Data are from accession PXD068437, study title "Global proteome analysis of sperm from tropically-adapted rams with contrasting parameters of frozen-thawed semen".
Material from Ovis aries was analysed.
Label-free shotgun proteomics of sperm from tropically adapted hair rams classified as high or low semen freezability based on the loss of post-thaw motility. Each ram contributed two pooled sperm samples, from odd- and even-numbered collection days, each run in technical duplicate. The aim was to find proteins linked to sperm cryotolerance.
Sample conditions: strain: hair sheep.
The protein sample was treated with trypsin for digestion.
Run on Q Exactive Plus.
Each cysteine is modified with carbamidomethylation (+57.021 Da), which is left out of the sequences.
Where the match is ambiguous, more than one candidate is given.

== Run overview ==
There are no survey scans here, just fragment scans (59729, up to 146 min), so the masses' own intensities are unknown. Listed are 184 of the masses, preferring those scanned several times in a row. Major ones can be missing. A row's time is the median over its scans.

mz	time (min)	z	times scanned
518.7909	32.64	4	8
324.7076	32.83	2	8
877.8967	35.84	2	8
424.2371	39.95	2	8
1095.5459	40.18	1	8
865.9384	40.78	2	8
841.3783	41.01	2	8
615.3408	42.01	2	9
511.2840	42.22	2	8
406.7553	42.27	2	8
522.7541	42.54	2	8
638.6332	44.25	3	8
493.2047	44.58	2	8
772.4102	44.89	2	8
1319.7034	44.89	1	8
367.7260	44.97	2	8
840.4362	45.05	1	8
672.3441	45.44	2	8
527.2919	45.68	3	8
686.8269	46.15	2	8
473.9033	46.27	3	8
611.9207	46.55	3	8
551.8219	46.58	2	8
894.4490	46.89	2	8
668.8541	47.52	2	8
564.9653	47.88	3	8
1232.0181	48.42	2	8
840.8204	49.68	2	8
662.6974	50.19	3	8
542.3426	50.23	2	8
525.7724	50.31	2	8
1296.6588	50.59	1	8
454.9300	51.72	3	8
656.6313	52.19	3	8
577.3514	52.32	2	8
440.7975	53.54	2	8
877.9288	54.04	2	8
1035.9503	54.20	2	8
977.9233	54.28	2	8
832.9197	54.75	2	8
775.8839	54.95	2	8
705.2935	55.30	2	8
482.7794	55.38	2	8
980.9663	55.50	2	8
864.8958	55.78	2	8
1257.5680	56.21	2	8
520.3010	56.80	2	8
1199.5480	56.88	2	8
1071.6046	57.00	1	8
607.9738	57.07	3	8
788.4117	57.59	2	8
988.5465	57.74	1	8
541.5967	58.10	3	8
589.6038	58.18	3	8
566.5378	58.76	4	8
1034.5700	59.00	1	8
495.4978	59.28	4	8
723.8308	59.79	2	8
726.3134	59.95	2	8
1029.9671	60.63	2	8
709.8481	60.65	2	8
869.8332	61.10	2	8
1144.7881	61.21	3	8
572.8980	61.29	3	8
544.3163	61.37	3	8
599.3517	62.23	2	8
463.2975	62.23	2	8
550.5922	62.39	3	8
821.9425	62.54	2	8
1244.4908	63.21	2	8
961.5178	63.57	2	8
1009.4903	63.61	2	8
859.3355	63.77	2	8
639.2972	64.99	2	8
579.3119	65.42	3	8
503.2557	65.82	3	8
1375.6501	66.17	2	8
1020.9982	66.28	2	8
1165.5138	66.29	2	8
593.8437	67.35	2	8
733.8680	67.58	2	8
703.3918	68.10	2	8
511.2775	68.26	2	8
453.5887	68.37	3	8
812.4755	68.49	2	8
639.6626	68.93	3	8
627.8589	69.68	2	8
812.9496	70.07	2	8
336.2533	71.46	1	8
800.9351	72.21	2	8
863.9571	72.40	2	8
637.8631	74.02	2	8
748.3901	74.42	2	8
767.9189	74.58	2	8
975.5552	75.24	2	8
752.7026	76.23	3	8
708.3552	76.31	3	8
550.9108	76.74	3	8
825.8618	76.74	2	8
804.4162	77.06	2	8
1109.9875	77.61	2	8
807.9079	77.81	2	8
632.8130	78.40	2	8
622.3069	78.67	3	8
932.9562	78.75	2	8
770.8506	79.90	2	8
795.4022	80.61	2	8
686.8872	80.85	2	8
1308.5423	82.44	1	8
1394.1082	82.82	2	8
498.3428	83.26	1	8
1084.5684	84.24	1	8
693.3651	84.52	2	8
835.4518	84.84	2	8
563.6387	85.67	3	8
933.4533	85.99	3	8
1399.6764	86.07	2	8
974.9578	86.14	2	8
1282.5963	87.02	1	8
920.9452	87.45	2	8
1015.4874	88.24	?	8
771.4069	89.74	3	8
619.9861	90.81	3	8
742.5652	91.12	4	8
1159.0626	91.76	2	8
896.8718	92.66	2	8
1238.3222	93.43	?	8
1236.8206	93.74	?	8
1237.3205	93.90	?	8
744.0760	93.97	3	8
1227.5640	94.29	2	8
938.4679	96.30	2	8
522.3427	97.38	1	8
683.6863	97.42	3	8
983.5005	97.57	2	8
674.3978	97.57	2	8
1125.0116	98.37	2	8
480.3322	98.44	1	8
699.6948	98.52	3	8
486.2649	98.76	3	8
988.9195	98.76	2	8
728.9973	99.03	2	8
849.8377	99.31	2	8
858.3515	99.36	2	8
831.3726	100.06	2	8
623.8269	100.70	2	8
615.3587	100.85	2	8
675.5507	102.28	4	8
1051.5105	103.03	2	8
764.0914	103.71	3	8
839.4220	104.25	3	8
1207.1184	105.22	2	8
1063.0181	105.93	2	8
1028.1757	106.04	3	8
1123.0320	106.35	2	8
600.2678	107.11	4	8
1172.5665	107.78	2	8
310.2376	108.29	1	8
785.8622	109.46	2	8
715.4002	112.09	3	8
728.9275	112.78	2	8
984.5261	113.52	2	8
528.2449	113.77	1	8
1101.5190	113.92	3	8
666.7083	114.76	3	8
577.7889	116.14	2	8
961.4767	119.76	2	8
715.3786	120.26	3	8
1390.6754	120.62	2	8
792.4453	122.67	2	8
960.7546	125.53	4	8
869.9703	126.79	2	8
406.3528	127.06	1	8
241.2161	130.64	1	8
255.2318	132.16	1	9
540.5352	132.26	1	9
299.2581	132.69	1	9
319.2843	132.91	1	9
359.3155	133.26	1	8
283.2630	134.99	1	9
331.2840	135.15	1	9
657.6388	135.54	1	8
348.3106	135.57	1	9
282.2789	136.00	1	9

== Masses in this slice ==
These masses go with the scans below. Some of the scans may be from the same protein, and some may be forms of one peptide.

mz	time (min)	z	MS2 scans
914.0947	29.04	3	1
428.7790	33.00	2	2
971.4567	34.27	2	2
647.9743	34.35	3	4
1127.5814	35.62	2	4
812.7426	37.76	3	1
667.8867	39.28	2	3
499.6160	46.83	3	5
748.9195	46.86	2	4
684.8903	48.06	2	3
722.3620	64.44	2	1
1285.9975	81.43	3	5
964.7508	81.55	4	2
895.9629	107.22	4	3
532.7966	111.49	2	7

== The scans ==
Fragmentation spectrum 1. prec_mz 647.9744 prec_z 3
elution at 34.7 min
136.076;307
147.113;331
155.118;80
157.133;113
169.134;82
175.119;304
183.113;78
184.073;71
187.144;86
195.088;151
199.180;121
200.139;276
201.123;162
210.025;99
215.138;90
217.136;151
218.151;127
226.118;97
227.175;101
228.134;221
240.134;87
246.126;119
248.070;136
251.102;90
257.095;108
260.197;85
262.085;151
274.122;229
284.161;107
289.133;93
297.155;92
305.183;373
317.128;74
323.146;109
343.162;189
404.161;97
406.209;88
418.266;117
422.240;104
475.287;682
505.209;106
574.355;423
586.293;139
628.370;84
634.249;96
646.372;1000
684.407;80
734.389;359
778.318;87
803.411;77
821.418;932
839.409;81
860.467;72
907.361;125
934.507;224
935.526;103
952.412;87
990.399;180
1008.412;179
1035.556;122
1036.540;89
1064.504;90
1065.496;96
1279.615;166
Peptide call: LCTCKDETLSCVGLSAK (99%)
Source protein: Uncharacterized protein (LOC101120000, A0AC11D5U1)
Fragment ions: 147.11 y1+; 187.14 internal-TL-CO; 200.14 y2-H2O+; 201.12 y2-NH3+; 215.14 internal-TL; 218.15 y2+; 246.13 a2+; 248.07 internal-SC; 262.09 internal-CT; 274.12 b2+; 289.13 internal-CK; 305.18 y3+; 317.13 internal-CVG; 323.15 b5-H2O++; 404.16 internal-CKD; 418.27 y4+; 475.29 y5+; 505.21 internal-TCKD; 574.36 y6+; 734.39 y7+; 778.32 b6+; 803.41 y8-H2O+; 821.42 y8+; 907.36 b7+; 934.51 y9+; 990.40 b8-H2O+; 1008.41 b8+; 1035.56 y10+; 1279.62 y12+

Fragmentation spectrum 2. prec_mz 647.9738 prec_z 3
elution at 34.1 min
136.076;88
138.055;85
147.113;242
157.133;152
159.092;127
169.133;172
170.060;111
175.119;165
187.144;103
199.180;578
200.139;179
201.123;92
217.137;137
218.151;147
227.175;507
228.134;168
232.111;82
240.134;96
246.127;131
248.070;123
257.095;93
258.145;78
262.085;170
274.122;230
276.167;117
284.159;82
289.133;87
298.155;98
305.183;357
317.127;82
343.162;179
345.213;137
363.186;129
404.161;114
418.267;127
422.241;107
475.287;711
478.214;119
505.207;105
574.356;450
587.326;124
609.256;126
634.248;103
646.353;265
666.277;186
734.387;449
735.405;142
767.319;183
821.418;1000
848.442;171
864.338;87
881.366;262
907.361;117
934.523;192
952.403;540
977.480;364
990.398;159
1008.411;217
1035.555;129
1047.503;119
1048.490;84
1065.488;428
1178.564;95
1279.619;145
Same precursor as scan 1. Shared peaks include scan 1's y3+, y4+, y5+, y6+, y7+, y8+, y10+ and y12+.
Peptide call: LCTCKDETLSCVGLSAK (99%)
Source protein: Uncharacterized protein (LOC101120000, A0AC11D5U1)
Fragment ions: 147.11 y1+; 200.14 y2-H2O+; 201.12 y2-NH3+; 218.15 y2+; 240.13 internal-GLS-H2O; 246.13 a2+; 258.15 internal-GLS; 274.12 b2+; 305.18 y3+; 317.13 internal-CVG; 404.16 internal-CKD; 418.27 y4+; 475.29 y5+; 505.21 internal-TCKD; 574.36 y6+; 734.39 y7+; 821.42 y8+; 907.36 b7+; 990.40 b8-H2O+; 1008.41 b8+; 1035.56 y10+; 1279.62 y12+

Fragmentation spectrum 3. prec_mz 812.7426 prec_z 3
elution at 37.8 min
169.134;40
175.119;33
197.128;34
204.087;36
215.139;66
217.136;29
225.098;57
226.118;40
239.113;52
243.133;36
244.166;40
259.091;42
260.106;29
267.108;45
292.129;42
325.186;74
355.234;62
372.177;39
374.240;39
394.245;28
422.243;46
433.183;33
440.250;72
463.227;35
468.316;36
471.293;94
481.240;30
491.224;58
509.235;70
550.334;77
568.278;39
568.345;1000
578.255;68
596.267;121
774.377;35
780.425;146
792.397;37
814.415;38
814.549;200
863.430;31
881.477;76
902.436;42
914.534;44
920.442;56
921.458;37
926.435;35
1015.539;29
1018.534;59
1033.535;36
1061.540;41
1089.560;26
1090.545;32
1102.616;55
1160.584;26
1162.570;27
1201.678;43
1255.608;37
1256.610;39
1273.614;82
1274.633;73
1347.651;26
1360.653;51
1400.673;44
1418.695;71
Peptide call: ELEHSPVQLENAAHTPDPPGGIK (99%)
Source protein: Uncharacterized protein (LOC101120000, A0AC11D5U1)
Fragment ions: 169.13 internal-PV-CO; 197.13 internal-PV; 215.14 a2+; 225.10 internal-HS; 239.11 internal-HT; 243.13 b2+; 267.11 internal-EH; 325.19 internal-PVQ; 372.18 b3+; 374.24 y4+; 422.24 internal-PPGGI; 471.29 y5+; 481.24 a4+; 491.22 b4-H2O+; 509.24 b4+; 568.35 y6+; 578.26 b5-H2O+; 596.27 b5+; 774.38 b7-H2O+; 780.43 y8+; 792.40 b7+; 814.42 y16-NH3++; 881.48 y9+; 902.44 b8-H2O+; 920.44 b8+; 926.44 b17-NH3++; 1018.53 y10+; 1033.54 b9+; 1089.56 y11+; 1162.57 b10+; 1274.63 y13+; 1347.65 b12+; 1400.67 b13-H2O+; 1418.70 b13+

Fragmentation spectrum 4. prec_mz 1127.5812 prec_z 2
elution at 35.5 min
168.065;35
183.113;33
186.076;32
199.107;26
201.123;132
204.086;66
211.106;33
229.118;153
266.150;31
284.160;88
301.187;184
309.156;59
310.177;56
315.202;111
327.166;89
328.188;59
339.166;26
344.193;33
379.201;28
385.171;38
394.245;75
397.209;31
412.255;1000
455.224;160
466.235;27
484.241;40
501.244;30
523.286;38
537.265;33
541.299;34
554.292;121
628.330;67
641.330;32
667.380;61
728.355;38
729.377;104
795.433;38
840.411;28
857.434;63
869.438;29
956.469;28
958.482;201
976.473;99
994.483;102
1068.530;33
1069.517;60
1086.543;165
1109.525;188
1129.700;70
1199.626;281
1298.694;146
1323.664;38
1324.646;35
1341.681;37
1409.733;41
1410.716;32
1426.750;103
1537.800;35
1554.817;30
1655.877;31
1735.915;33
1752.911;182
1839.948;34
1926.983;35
Peptide call: EVVSSPTQQVLQTQTSEPPAK (99%)
Source protein: Uncharacterized protein (LOC101120000, A0AC11D5U1)
Fragment ions: 199.11 internal-PT; 201.12 a2+; 211.11 b2-H2O+; 229.12 b2+; 266.15 internal-PPA; 309.16 internal-PTQ-H2O; 310.18 b3-H2O+; 315.20 y3+; 327.17 internal-PTQ; 328.19 b3+; 394.25 y4-H2O+; 397.21 b4-H2O+; 412.26 y4+; 455.22 internal-PTQQ; 484.24 b5-H2O+; 523.29 y5-H2O+; 541.30 y5+; 554.29 internal-PTQQV; 628.33 y6+; 641.33 y12-NH3++; 667.38 internal-PTQQVL; 729.38 y7+; 840.41 y8-NH3+; 857.43 y8+; 956.47 b9+; 958.48 y9+; 1068.53 y10-H2O+; 1069.52 y10-NH3+; 1086.54 y10+; 1199.63 y11+; 1298.69 y12+; 1409.73 y13-NH3+; 1426.75 y13+; 1537.80 y14-NH3+; 1554.82 y14+; 1752.91 y16+; 1839.95 y17+; 1926.98 y18+

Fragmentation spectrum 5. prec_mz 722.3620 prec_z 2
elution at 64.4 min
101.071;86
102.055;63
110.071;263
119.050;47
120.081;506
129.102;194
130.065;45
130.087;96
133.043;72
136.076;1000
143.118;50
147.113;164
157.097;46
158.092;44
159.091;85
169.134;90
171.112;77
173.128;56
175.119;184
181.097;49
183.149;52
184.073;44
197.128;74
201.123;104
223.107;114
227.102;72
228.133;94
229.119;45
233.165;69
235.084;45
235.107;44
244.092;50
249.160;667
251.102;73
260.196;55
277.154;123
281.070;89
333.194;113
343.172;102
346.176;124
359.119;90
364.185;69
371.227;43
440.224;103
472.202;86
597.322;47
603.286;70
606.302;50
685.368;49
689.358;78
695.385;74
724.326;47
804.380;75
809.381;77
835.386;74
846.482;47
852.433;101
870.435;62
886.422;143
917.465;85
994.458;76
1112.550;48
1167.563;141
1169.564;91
Peptide call: YISYIDENIWK (99%)
Source protein: Uncharacterized protein (LOC101120000, A0AC11D5U1)
Fragment ions: 102.06 Imm-E; 129.10 y1-H2O+; 130.09 y1-NH3+; 136.08 Imm-Y; 147.11 y1+; 159.09 Imm-W; 249.16 a2+; 277.15 b2+; 333.19 y2+; 346.18 b3-H2O+; 359.12 internal-DEN; 364.19 b3+; 472.20 internal-IDEN; 689.36 y5+; 804.38 y6+; 917.47 y7+; 1167.56 y9+

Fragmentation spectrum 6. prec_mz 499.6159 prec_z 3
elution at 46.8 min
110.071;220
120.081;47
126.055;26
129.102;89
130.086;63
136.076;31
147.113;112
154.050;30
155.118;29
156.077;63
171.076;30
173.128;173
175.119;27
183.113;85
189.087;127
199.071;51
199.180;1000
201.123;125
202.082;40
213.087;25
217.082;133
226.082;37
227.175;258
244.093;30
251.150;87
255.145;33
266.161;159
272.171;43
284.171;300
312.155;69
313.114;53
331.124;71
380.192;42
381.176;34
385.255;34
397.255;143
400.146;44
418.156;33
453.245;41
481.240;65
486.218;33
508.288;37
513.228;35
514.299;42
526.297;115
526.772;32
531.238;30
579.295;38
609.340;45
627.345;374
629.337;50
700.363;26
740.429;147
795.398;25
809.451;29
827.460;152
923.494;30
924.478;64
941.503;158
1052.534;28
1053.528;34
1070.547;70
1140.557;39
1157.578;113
Peptide call: LILSENSLTELHK (99%)
Source protein: Uncharacterized protein (LOC101120000, A0AC11D5U1)
Fragment ions: 110.07 Imm-H; 129.10 y1-H2O+; 130.09 y1-NH3+; 147.11 y1+; 173.13 internal-LS-CO; 183.11 internal-LS-H2O; 189.09 internal-SE-CO; 199.07 internal-SE-H2O; 199.18 a2+; 201.12 internal-LS; 202.08 internal-NS; 217.08 internal-SE; 226.08 internal-EN-H2O; 227.18 b2+; 244.09 internal-EN; 251.15 internal-LH; 266.16 y2-H2O+; 284.17 y2+; 313.11 internal-SEN-H2O; 331.12 internal-SEN; 380.19 internal-ELH; 397.26 y3+; 418.16 internal-SENS; 481.24 internal-TELH; 508.29 y4-H2O+; 526.30 y4+; 526.77 y9-H2O++; 579.30 y10++; 609.34 y5-H2O+; 627.35 y5+; 740.43 y6+; 809.45 y7-H2O+; 827.46 y7+; 923.49 y8-H2O+; 924.48 y8-NH3+; 941.50 y8+; 1052.53 y9-H2O+; 1053.53 y9-NH3+; 1070.55 y9+; 1140.56 y10-NH3+; 1157.58 y10+

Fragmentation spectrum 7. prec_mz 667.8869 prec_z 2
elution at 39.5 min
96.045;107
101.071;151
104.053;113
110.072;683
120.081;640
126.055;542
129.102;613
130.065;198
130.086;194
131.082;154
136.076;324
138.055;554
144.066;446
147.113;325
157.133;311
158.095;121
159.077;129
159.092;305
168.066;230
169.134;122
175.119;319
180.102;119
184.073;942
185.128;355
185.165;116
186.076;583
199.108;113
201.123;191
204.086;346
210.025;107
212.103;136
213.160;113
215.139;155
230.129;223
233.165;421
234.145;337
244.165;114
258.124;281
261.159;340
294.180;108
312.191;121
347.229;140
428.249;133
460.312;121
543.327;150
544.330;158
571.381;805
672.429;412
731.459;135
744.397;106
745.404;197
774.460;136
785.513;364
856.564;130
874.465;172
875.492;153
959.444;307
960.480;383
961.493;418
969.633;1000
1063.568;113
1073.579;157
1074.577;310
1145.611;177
Peptide call: LAITPTIIK and O-linked sugar of composition HexNAc1Hex1 (+365.132 Da), position not fixed by the fragments (90%)
Source protein: Uncharacterized protein (LOC101120000, A0AC11D5U1)
Fragment ions: 129.10 y1-H2O+; 130.09 y1-NH3+; 138.06 HexNAc fragment oxonium; 144.07 HexNAc fragment oxonium; 147.11 y1+; 157.13 a2+; 168.07 HexNAc-2H2O oxonium; 185.13 b2+; 186.08 HexNAc-H2O oxonium; 204.09 HexNAc oxonium; 294.18 internal-ITP-H2O; 312.19 internal-ITP; 571.38 y5+; 672.43 y6+; 785.51 y7+; 969.63 Y0+

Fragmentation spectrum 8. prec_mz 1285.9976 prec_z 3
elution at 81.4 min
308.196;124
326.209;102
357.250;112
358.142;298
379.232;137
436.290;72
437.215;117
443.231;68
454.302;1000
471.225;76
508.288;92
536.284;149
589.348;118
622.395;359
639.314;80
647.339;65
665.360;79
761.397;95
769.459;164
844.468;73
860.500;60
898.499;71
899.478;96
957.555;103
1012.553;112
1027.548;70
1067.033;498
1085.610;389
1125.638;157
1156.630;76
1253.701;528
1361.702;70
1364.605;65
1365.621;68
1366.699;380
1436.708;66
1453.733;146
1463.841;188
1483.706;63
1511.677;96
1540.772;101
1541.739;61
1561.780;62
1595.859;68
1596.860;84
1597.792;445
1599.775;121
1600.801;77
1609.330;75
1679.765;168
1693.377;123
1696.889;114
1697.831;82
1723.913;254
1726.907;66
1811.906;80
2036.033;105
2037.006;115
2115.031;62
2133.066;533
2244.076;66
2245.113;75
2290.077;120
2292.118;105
Peptide call: MEPLPAPQGTLPHLLQPPQNVGSSPNQEEFPAPPLK (90%)
Source protein: Uncharacterized protein (LOC101120000, A0AC11D5U1)
Fragment ions: 308.20 internal-PLP; 357.25 y3+; 358.14 b3+; 379.23 internal-PLPA; 436.29 y4-H2O+; 437.22 internal-PPQN; 443.23 a4+; 454.30 y4+; 471.23 b4+; 536.28 internal-PPQNV; 589.35 internal-PHLLQ; 622.40 y6+; 639.31 b6+; 769.46 y7+; 898.50 y8+; 1027.55 y9+; 1067.03 y20++; 1366.70 y12+; 1436.71 y13-NH3+; 1453.73 y13+; 1540.77 y14+; 1595.86 b15+; 1596.86 b15+ isotope; 1597.79 y15+; 1600.80 y30-NH3++; 1609.33 y30++; 1693.38 y32++; 1723.91 b16+; 2036.03 y19+; 2115.03 y20-H2O+; 2133.07 y20+; 2244.08 y21-NH3+

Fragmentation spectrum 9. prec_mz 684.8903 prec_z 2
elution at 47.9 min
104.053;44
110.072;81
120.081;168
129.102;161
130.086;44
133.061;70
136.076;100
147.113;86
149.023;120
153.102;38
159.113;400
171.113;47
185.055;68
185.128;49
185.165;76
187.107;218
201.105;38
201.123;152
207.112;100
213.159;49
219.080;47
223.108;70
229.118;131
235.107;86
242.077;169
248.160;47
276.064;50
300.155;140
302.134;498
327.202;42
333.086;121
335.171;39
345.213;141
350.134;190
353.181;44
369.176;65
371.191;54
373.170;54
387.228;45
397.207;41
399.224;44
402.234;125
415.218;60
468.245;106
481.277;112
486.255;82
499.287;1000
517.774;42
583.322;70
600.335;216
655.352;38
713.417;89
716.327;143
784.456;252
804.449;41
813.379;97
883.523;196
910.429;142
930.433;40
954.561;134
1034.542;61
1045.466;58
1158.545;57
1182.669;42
Peptide call: SVDLAVALTPGPTK (99%)
Source protein: Uncharacterized protein (LOC101120000, A0AC11D5U1)
Fragment ions: 129.10 y1-H2O+; 130.09 y1-NH3+; 147.11 y1+; 159.11 a2+; 171.11 internal-AV; 185.13 internal-LA; 187.11 b2+; 201.12 internal-DL-CO; 229.12 internal-DL; 248.16 y2+; 300.16 internal-DLA; 302.13 b3+; 327.20 y3-H2O+; 345.21 y3+; 353.18 internal-TPGP; 397.21 b4-H2O+; 399.22 internal-VDLA; 402.23 y4+; 415.22 b4+; 468.25 b5-H2O+; 481.28 y5-H2O+; 486.26 b5+; 499.29 y5+; 583.32 y12-NH3++; 600.34 y6+; 713.42 y7+; 784.46 y8+; 883.52 y9+; 954.56 y10+; 1182.67 y12+

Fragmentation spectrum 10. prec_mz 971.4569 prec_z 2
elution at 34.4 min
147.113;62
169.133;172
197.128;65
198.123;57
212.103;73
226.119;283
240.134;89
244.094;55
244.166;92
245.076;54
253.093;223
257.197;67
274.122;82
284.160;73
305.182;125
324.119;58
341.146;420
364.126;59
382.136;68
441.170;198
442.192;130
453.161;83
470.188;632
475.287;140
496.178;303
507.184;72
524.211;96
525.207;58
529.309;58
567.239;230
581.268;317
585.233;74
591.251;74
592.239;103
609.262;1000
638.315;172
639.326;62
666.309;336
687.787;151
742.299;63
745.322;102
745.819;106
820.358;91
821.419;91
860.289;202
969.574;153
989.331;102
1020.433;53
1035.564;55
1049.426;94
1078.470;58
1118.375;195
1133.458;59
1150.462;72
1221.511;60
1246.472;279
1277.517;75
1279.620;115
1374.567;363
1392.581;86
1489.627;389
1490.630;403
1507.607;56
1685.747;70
The same neutral mass as scan 2, at another charge and at about the same time. Shared peaks include that scan's b2+, y1+, y3+, y5+, y8+ and y12+.
Peptide call: LCTCKDETLSCVGLSAK (90%)
Source protein: Uncharacterized protein (LOC101120000, A0AC11D5U1)
Fragment ions: 147.11 y1+; 274.12 b2+; 305.18 y3+; 475.29 y5+; 821.42 y8+; 1279.62 y12+

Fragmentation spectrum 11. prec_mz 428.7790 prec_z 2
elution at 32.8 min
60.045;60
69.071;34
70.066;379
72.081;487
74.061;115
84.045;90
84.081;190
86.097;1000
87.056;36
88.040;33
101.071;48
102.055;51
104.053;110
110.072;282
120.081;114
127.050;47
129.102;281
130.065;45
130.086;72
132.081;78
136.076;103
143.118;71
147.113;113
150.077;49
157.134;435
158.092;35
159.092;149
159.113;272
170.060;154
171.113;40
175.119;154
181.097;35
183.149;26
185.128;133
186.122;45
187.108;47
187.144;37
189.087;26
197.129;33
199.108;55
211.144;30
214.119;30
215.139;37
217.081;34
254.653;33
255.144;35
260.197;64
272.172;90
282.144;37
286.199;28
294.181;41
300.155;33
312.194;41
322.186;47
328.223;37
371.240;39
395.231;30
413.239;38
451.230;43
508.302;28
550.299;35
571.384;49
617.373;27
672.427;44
Peptide call: AITPTIIK (35%)
Source protein: Uncharacterized protein (LOC101120000, A0AC11D5U1), if the peptide is right
Fragment ions: 70.07 Imm-P; 74.06 Imm-T; 84.08 Imm-K-NH3; 86.10 Imm-L/I; 129.10 y1-H2O+; 130.09 y1-NH3+; 147.11 y1+; 157.13 a2+; 185.13 b2+; 260.20 y2+; 282.14 internal-TPT-H2O; 294.18 internal-ITP-H2O; 300.16 internal-TPT; 312.19 internal-ITP; 328.22 internal-TII; 413.24 internal-ITPT; 571.38 y5+; 672.43 y6+

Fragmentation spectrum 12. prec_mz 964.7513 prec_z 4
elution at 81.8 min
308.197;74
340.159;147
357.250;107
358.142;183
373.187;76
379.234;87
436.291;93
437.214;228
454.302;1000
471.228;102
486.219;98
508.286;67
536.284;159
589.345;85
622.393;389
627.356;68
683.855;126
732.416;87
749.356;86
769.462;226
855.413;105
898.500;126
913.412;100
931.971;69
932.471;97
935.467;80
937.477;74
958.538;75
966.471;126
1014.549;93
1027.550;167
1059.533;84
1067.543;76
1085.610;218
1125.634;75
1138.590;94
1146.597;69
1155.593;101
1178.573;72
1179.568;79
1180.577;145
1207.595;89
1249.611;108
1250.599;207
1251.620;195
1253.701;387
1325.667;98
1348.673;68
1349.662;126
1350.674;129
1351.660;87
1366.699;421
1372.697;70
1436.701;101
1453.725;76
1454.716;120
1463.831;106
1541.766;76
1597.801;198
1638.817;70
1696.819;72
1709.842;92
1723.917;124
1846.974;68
Same neutral mass as scan 8, at another charge and at about the same time. Recurring here: that scan's y4+, y6+, y7+, y8+, y9+, y12+, y13+ and y15+.
Peptide call: MEPLPAPQGTLPHLLQPPQNVGSSPNQEEFPAPPLK (90%)
Source protein: Uncharacterized protein (LOC101120000, A0AC11D5U1)
Fragment ions: 308.20 internal-PLP; 340.16 internal-PQN; 357.25 y3+; 358.14 b3+; 379.23 internal-PLPA; 436.29 y4-H2O+; 437.21 internal-PPQN; 454.30 y4+; 471.23 b4+; 536.28 internal-PPQNV; 589.35 internal-PHLLQ; 622.39 y6+; 683.86 y12++; 769.46 y7+; 898.50 y8+; 1014.55 b19-H2O++; 1027.55 y9+; 1138.59 y10-NH3+; 1155.59 y10+; 1251.62 y11-H2O+; 1348.67 y12-H2O+; 1349.66 y12-NH3+; 1350.67 y12-NH3+ isotope; 1351.66 b13-H2O+; 1366.70 y12+; 1436.70 y13-NH3+; 1453.73 y13+; 1454.72 y13+ isotope; 1597.80 y15+; 1723.92 b16+

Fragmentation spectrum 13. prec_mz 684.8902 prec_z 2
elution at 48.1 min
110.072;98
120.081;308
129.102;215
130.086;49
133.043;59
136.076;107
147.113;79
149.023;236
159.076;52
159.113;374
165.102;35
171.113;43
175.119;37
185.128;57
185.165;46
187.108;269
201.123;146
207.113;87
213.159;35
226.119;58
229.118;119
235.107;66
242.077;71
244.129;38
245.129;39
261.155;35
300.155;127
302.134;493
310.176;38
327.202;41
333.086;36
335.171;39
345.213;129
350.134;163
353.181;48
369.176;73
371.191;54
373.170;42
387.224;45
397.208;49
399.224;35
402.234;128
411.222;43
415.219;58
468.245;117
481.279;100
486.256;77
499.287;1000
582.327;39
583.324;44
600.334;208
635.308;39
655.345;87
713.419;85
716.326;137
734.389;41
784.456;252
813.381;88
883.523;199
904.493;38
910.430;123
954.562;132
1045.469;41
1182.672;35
Same precursor as scan 9 and at about the same time. Recurring here: scan 9's y4+, y5+, y6+, y7+, y8+, y9+, y10+ and y12+.
Peptide call: SVDLAVALTPGPTK (99%)
Source protein: Uncharacterized protein (LOC101120000, A0AC11D5U1)
Fragment ions: 129.10 y1-H2O+; 130.09 y1-NH3+; 147.11 y1+; 159.11 a2+; 171.11 internal-AV; 185.13 internal-LA; 187.11 b2+; 201.12 internal-DL-CO; 229.12 internal-DL; 300.16 internal-DLA; 302.13 b3+; 327.20 y3-H2O+; 345.21 y3+; 353.18 internal-TPGP; 387.22 a4+; 397.21 b4-H2O+; 399.22 internal-VDLA; 402.23 y4+; 415.22 b4+; 468.25 b5-H2O+; 481.28 y5-H2O+; 486.26 b5+; 499.29 y5+; 582.33 y6-H2O+; 583.32 y12-NH3++; 600.33 y6+; 713.42 y7+; 784.46 y8+; 883.52 y9+; 954.56 y10+; 1182.67 y12+

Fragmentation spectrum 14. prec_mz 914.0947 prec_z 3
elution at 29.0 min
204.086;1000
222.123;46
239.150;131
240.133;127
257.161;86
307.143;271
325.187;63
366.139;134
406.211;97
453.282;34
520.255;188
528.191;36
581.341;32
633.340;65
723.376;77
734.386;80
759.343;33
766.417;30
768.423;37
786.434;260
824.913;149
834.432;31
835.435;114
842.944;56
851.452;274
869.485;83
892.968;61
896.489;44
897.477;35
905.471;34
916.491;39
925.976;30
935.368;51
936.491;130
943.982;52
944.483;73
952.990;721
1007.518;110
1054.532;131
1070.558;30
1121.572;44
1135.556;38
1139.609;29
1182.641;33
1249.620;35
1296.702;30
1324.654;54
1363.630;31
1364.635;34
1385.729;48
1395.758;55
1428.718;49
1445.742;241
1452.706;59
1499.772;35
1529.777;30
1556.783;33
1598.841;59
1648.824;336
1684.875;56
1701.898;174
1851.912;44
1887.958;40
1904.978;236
Peptide call: KQPVQNATTTINVCK, glycosylated (about 1038 Da of glycan, composition uncertain) (90%)
Source protein: Uncharacterized protein (LOC101120000, A0AC11D5U1)
Fragment ions: 204.09 HexNAc oxonium; 239.15 b2-H2O+; 240.13 b2-NH3+; 257.16 b2+; 307.14 y2+; 325.19 internal-QPV; 366.14 HexHexNAc oxonium; 406.21 y3+; 453.28 b4+; 520.26 y4+; 528.19 Hex2HexNAc oxonium; 581.34 b5+; 633.34 y5+; 723.38 y13++; 734.39 y6+; 766.42 b7+; 835.44 y7+; 851.45 Y0++; 952.99 Y1++; 1007.52 y9+; 1054.53 Y2++; 1121.57 y10+; 1135.56 Y3++; 1182.64 b11+; 1249.62 y11+; 1296.70 b12+; 1395.76 b13+; 1428.72 y13-NH3+; 1445.74 y13+; 1556.78 y14-NH3+; 1701.90 Y0+; 1904.98 Y1+

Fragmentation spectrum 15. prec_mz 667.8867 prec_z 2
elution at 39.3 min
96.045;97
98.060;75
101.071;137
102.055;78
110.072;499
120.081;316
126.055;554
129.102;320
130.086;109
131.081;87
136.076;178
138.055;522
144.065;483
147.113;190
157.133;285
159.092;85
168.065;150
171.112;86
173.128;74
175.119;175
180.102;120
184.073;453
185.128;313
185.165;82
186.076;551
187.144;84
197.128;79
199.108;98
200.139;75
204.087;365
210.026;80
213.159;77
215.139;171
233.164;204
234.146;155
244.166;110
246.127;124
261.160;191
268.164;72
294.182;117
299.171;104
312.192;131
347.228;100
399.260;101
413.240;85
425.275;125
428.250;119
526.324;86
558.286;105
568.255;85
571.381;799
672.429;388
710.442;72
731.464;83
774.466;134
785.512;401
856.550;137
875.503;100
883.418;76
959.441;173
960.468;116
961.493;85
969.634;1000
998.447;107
Peptide call: LAITPTIIK and O-linked sugar of composition HexNAc1Hex1 (+365.132 Da), position not fixed by the fragments (90%)
Source protein: Uncharacterized protein (LOC101120000, A0AC11D5U1)
Fragment ions: 129.10 y1-H2O+; 130.09 y1-NH3+; 138.06 HexNAc fragment oxonium; 144.07 HexNAc fragment oxonium; 147.11 y1+; 157.13 a2+; 168.07 HexNAc-2H2O oxonium; 171.11 internal-TP-CO; 185.13 b2+; 186.08 HexNAc-H2O oxonium; 187.14 internal-IT-CO; 197.13 internal-IT-H2O; 199.11 internal-TP; 204.09 HexNAc oxonium; 215.14 internal-IT; 294.18 internal-ITP-H2O; 312.19 internal-ITP; 399.26 b4+; 413.24 internal-ITPT; 425.28 internal-PTII; 571.38 y5+; 672.43 y6+; 710.44 b7+; 785.51 y7+; 856.55 y8+; 969.63 Y0+

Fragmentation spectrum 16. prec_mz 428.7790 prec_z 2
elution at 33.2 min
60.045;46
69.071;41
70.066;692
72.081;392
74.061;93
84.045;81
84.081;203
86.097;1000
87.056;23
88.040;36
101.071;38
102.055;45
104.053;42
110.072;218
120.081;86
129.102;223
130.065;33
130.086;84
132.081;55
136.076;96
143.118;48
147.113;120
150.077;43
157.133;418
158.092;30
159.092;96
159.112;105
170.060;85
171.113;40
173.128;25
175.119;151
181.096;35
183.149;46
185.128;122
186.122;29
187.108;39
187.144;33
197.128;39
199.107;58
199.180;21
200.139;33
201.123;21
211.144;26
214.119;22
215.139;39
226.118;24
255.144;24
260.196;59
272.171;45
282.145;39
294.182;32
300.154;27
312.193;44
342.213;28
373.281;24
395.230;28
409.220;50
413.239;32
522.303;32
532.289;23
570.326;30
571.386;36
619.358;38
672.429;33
Peptide call: AITPTIIK (50%)
Source protein: Uncharacterized protein (LOC101120000, A0AC11D5U1), if the peptide is right
Fragment ions: 70.07 Imm-P; 74.06 Imm-T; 84.08 Imm-K-NH3; 86.10 Imm-L/I; 129.10 y1-H2O+; 130.09 y1-NH3+; 147.11 y1+; 157.13 a2+; 171.11 internal-TP-CO; 181.10 internal-TP-H2O; 185.13 b2+; 187.14 internal-IT-CO; 197.13 internal-IT-H2O; 199.11 internal-TP; 215.14 internal-IT; 260.20 y2+; 282.15 internal-TPT-H2O; 294.18 internal-ITP-H2O; 300.15 internal-TPT; 312.19 internal-ITP; 373.28 y3+; 413.24 internal-ITPT; 571.39 y5+; 672.43 y6+

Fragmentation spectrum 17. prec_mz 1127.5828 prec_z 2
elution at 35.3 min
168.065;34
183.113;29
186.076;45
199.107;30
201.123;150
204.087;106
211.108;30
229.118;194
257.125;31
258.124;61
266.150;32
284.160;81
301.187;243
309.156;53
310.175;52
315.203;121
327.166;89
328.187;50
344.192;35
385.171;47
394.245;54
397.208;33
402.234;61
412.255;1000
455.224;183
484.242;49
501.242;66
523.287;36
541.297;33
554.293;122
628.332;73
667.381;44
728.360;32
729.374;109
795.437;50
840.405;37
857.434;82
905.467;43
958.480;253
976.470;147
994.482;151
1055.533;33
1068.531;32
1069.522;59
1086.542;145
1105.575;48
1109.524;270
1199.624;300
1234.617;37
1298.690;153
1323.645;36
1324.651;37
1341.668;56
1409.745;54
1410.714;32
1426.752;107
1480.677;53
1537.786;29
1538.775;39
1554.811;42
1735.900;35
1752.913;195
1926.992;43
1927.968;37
Same precursor as scan 4 and at about the same time. Shared peaks include that scan's y9+, y10+, y11+, y12+, y13+, y14+, y16+ and y18+.
Peptide call: EVVSSPTQQVLQTQTSEPPAK (99%)
Source protein: Uncharacterized protein (LOC101120000, A0AC11D5U1)
Fragment ions: 199.11 internal-PT; 201.12 a2+; 211.11 b2-H2O+; 229.12 b2+; 257.13 internal-QQ; 266.15 internal-PPA; 309.16 internal-PTQ-H2O; 310.18 b3-H2O+; 315.20 y3+; 327.17 internal-PTQ; 328.19 b3+; 394.25 y4-H2O+; 397.21 b4-H2O+; 412.26 y4+; 455.22 internal-PTQQ; 484.24 b5-H2O+; 523.29 y5-H2O+; 541.30 y5+; 554.29 internal-PTQQV; 628.33 y6+; 667.38 internal-PTQQVL; 729.37 y7+; 840.41 y8-NH3+; 857.43 y8+; 958.48 y9+; 1055.53 b10+; 1068.53 y10-H2O+; 1069.52 y10-NH3+; 1086.54 y10+; 1199.62 y11+; 1298.69 y12+; 1426.75 y13+; 1537.79 y14-NH3+; 1554.81 y14+; 1735.90 y16-NH3+; 1752.91 y16+; 1926.99 y18+

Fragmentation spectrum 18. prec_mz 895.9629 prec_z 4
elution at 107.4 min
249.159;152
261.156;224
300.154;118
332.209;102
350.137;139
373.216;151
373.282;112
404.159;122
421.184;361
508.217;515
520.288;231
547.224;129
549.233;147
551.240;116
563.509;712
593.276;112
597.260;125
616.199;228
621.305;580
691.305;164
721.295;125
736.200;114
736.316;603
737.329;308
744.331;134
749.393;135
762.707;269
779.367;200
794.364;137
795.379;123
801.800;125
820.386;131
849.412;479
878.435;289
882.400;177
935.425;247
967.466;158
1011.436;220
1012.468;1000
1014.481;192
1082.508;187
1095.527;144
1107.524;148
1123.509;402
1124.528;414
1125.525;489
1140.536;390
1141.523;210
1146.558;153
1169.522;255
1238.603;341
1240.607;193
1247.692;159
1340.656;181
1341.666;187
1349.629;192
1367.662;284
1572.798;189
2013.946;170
Peptide call: LILSENSLTELHKDSFEGLLSLQYLDLSCNK at M+1 (90%)
Source protein: Uncharacterized protein (LOC101120000, A0AC11D5U1)
Fragment ions: 261.16 y2+; 300.15 internal-EGL; 404.16 y3-NH3+; 421.18 y3+; 508.22 y4+; 621.31 y5+; 736.32 y6+; 849.41 y7+; 1012.47 y8+; 1123.51 y9-NH3+; 1140.54 y9+; 1240.61 y21++; 1340.66 y11+; 1341.67 y11+ isotope

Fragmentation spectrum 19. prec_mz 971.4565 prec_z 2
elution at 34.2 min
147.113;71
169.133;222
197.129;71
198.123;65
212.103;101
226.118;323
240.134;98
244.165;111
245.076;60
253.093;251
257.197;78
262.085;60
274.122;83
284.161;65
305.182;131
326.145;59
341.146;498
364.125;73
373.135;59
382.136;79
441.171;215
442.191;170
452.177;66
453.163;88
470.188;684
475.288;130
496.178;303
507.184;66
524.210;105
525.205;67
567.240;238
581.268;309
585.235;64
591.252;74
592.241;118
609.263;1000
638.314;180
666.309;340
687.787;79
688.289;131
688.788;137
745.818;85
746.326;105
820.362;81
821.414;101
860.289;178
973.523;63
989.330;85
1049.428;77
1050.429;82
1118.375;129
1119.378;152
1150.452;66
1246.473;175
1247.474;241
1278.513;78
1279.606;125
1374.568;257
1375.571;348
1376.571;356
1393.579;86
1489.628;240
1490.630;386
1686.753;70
The same precursor as scan 10 and at about the same time. Recurring here: scan 10's b2+, y1+, y3+, y5+ and y8+.
Peptide call: LCTCKDETLSCVGLSAK (90%)
Source protein: Uncharacterized protein (LOC101120000, A0AC11D5U1)
Fragment ions: 147.11 y1+; 274.12 b2+; 305.18 y3+; 475.29 y5+; 821.41 y8+

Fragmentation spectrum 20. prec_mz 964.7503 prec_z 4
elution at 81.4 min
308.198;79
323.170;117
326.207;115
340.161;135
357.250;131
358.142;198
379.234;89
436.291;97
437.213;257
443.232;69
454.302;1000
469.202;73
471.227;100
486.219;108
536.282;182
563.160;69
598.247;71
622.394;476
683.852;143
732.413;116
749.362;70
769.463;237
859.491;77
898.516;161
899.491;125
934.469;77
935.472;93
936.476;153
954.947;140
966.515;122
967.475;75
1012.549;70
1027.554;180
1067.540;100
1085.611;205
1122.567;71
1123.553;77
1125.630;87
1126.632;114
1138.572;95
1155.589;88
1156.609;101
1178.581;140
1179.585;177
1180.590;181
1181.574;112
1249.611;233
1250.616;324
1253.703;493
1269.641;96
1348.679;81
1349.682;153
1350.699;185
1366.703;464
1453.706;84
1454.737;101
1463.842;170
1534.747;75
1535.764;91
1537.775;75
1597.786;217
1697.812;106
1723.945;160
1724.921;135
Same neutral mass as scan 8, at another charge and at about the same time. Recurring here: that scan's y4+, y6+, y7+, y8+, y9+, y12+, y13+ and y15+.
Peptide call: MEPLPAPQGTLPHLLQPPQNVGSSPNQEEFPAPPLK (90%)
Source protein: Uncharacterized protein (LOC101120000, A0AC11D5U1)
Fragment ions: 308.20 internal-PLP; 323.17 internal-QPP; 340.16 internal-PQN; 357.25 y3+; 358.14 b3+; 379.23 internal-PLPA; 436.29 y4-H2O+; 437.21 internal-PPQN; 443.23 a4+; 454.30 y4+; 469.20 internal-PNQE; 471.23 b4+; 536.28 internal-PPQNV; 598.25 internal-PNQEE; 622.39 y6+; 683.85 y12++; 769.46 y7+; 898.52 y8+; 1027.55 y9+; 1122.57 y21-NH3++; 1138.57 y10-NH3+; 1155.59 y10+; 1178.58 y22-H2O++; 1269.64 y11+; 1348.68 y12-H2O+; 1349.68 y12-NH3+; 1366.70 y12+; 1453.71 y13+; 1535.76 b29-NH3++; 1597.79 y15+; 1723.95 b16+

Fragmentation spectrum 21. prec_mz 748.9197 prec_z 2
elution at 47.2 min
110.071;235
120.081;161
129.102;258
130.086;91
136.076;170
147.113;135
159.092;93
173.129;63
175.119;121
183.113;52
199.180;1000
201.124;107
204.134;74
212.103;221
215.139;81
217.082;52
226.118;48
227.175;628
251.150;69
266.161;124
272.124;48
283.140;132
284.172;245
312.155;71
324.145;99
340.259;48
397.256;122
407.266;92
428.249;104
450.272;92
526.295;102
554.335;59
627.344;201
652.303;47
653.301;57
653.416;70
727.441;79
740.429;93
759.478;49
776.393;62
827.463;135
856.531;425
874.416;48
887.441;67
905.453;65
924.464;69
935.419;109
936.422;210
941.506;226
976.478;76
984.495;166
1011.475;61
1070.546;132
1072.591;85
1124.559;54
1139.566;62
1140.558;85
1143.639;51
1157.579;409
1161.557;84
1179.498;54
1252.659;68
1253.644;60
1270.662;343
Same neutral mass as scan 6, in a different charge state and at about the same time. Shared peaks include that scan's y3+, y4+, y5+, y6+, y7+, y8+, y9+ and y10+.
Peptide call: LILSENSLTELHK (99%)
Source protein: Uncharacterized protein (LOC101120000, A0AC11D5U1)
Fragment ions: 110.07 Imm-H; 129.10 y1-H2O+; 130.09 y1-NH3+; 147.11 y1+; 173.13 internal-LS-CO; 183.11 internal-LS-H2O; 199.18 a2+; 201.12 internal-LS; 215.14 internal-LT; 217.08 internal-SE; 227.18 b2+; 251.15 internal-LH; 266.16 y2-H2O+; 284.17 y2+; 340.26 b3+; 397.26 y3+; 526.30 y4+; 627.34 y5+; 740.43 y6+; 827.46 y7+; 941.51 y8+; 1070.55 y9+; 1139.57 y10-H2O+; 1140.56 y10-NH3+; 1157.58 y10+; 1252.66 y11-H2O+; 1253.64 y11-NH3+; 1270.66 y11+

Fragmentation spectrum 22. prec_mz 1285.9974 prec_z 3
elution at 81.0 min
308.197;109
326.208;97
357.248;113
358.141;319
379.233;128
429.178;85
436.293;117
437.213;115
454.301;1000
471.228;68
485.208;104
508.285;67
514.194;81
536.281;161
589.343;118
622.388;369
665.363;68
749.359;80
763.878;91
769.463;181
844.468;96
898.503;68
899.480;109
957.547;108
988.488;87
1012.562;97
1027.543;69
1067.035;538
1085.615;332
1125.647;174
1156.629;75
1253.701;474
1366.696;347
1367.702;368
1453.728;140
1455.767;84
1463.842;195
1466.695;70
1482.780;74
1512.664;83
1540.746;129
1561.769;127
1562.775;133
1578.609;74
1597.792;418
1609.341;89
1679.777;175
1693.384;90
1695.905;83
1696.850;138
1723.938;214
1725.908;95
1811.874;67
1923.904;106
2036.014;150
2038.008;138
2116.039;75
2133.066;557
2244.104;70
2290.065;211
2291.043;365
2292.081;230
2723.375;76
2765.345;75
Same precursor as scan 8 and at about the same time. Recurring here: that scan's y13+, y14+, y15+, y19+, y20+, y20++, y30++ and y32++.
Peptide call: MEPLPAPQGTLPHLLQPPQNVGSSPNQEEFPAPPLK (90%)
Source protein: Uncharacterized protein (LOC101120000, A0AC11D5U1)
Fragment ions: 308.20 internal-PLP; 357.25 y3+; 358.14 b3+; 379.23 internal-PLPA; 436.29 y4-H2O+; 437.21 internal-PPQN; 454.30 y4+; 471.23 b4+; 536.28 internal-PPQNV; 589.34 internal-PHLLQ; 622.39 y6+; 769.46 y7+; 898.50 y8+; 1027.54 y9+; 1067.04 y20++; 1366.70 y12+; 1367.70 y12+ isotope; 1453.73 y13+; 1482.78 b14+; 1540.75 y14+; 1597.79 y15+; 1609.34 y30++; 1693.38 y32++; 1696.85 y16+; 1723.94 b16+; 2036.01 y19+; 2116.04 y20-NH3+; 2133.07 y20+; 2244.10 y21-NH3+

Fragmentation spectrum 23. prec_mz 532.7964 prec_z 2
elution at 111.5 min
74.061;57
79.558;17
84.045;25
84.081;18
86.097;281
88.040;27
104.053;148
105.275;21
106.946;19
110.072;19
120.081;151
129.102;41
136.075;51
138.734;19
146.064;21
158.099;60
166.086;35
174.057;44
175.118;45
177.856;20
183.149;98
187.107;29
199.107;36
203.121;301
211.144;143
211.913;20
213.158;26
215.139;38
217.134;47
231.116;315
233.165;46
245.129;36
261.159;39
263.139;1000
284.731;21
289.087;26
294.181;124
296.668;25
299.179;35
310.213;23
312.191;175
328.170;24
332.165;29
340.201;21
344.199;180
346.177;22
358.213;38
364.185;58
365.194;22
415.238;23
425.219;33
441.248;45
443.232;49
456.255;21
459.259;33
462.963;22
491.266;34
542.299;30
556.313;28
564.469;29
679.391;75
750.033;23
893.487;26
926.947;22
Peptide call: MVLFPLTPF (99%)
Source protein: Uncharacterized protein (LOC101120000, A0AC11D5U1)
Fragment ions: 74.06 Imm-T; 86.10 Imm-L/I; 104.05 Imm-M; 120.08 Imm-F; 166.09 y1+; 183.15 internal-PL-CO; 199.11 internal-TP; 203.12 a2+; 211.14 internal-PL; 213.16 internal-VL; 215.14 internal-LT; 231.12 b2+; 233.17 internal-LF-CO; 245.13 y2-H2O+; 261.16 internal-LF; 263.14 y2+; 294.18 internal-PLT-H2O; 312.19 internal-PLT; 344.20 b3+; 346.18 y3-H2O+; 358.21 internal-LFP; 364.19 y3+; 459.26 y4-H2O+; 491.27 b4+; 556.31 y5-H2O+

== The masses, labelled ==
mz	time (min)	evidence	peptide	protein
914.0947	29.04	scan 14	KQPVQNATTTINVCK carrying about 1038 Da of N-glycan of unsettled composition	Uncharacterized protein (A0AC11D5U1)
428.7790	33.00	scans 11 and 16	AITPTIIK (uncertain)	Uncharacterized protein (A0AC11D5U1), if the peptide is right
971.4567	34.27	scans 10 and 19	LCTCKDETLSCVGLSAK	Uncharacterized protein (A0AC11D5U1)
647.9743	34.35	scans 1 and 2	LCTCKDETLSCVGLSAK	Uncharacterized protein (A0AC11D5U1)
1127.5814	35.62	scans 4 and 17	EVVSSPTQQVLQTQTSEPPAK	Uncharacterized protein (A0AC11D5U1)
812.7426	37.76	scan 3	ELEHSPVQLENAAHTPDPPGGIK	Uncharacterized protein (A0AC11D5U1)
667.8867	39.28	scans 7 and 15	LAITPTIIK plus O-linked sugar of composition HexNAc1Hex1 (+365.132 Da), site not determined	Uncharacterized protein (A0AC11D5U1)
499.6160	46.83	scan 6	LILSENSLTELHK	Uncharacterized protein (A0AC11D5U1)
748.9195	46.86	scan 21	LILSENSLTELHK	Uncharacterized protein (A0AC11D5U1)
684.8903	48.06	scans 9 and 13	SVDLAVALTPGPTK	Uncharacterized protein (A0AC11D5U1)
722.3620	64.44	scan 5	YISYIDENIWK	Uncharacterized protein (A0AC11D5U1)
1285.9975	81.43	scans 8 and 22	MEPLPAPQGTLPHLLQPPQNVGSSPNQEEFPAPPLK	Uncharacterized protein (A0AC11D5U1)
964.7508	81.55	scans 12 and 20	MEPLPAPQGTLPHLLQPPQNVGSSPNQEEFPAPPLK	Uncharacterized protein (A0AC11D5U1)
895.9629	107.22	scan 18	LILSENSLTELHKDSFEGLLSLQYLDLSCNK at M+1	Uncharacterized protein (A0AC11D5U1)
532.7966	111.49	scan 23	MVLFPLTPF	Uncharacterized protein (A0AC11D5U1)

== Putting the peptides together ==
- Scans 1, 2, 3, 4, 5, 6, 7, 8, 9, 10, 12, 13, 14, 15, 17, 18, 19, 20, 21, 22 and 23: 11 peptides of Uncharacterized protein (LOC101120000, A0AC11D5U1). These scans cover residues 497-505, 900-936, 964-1020, 1539-1547, 1563-1594, 1621-1631 and 1639-1669 of its 2635 residues. Scans 11 and 16 may belong here too.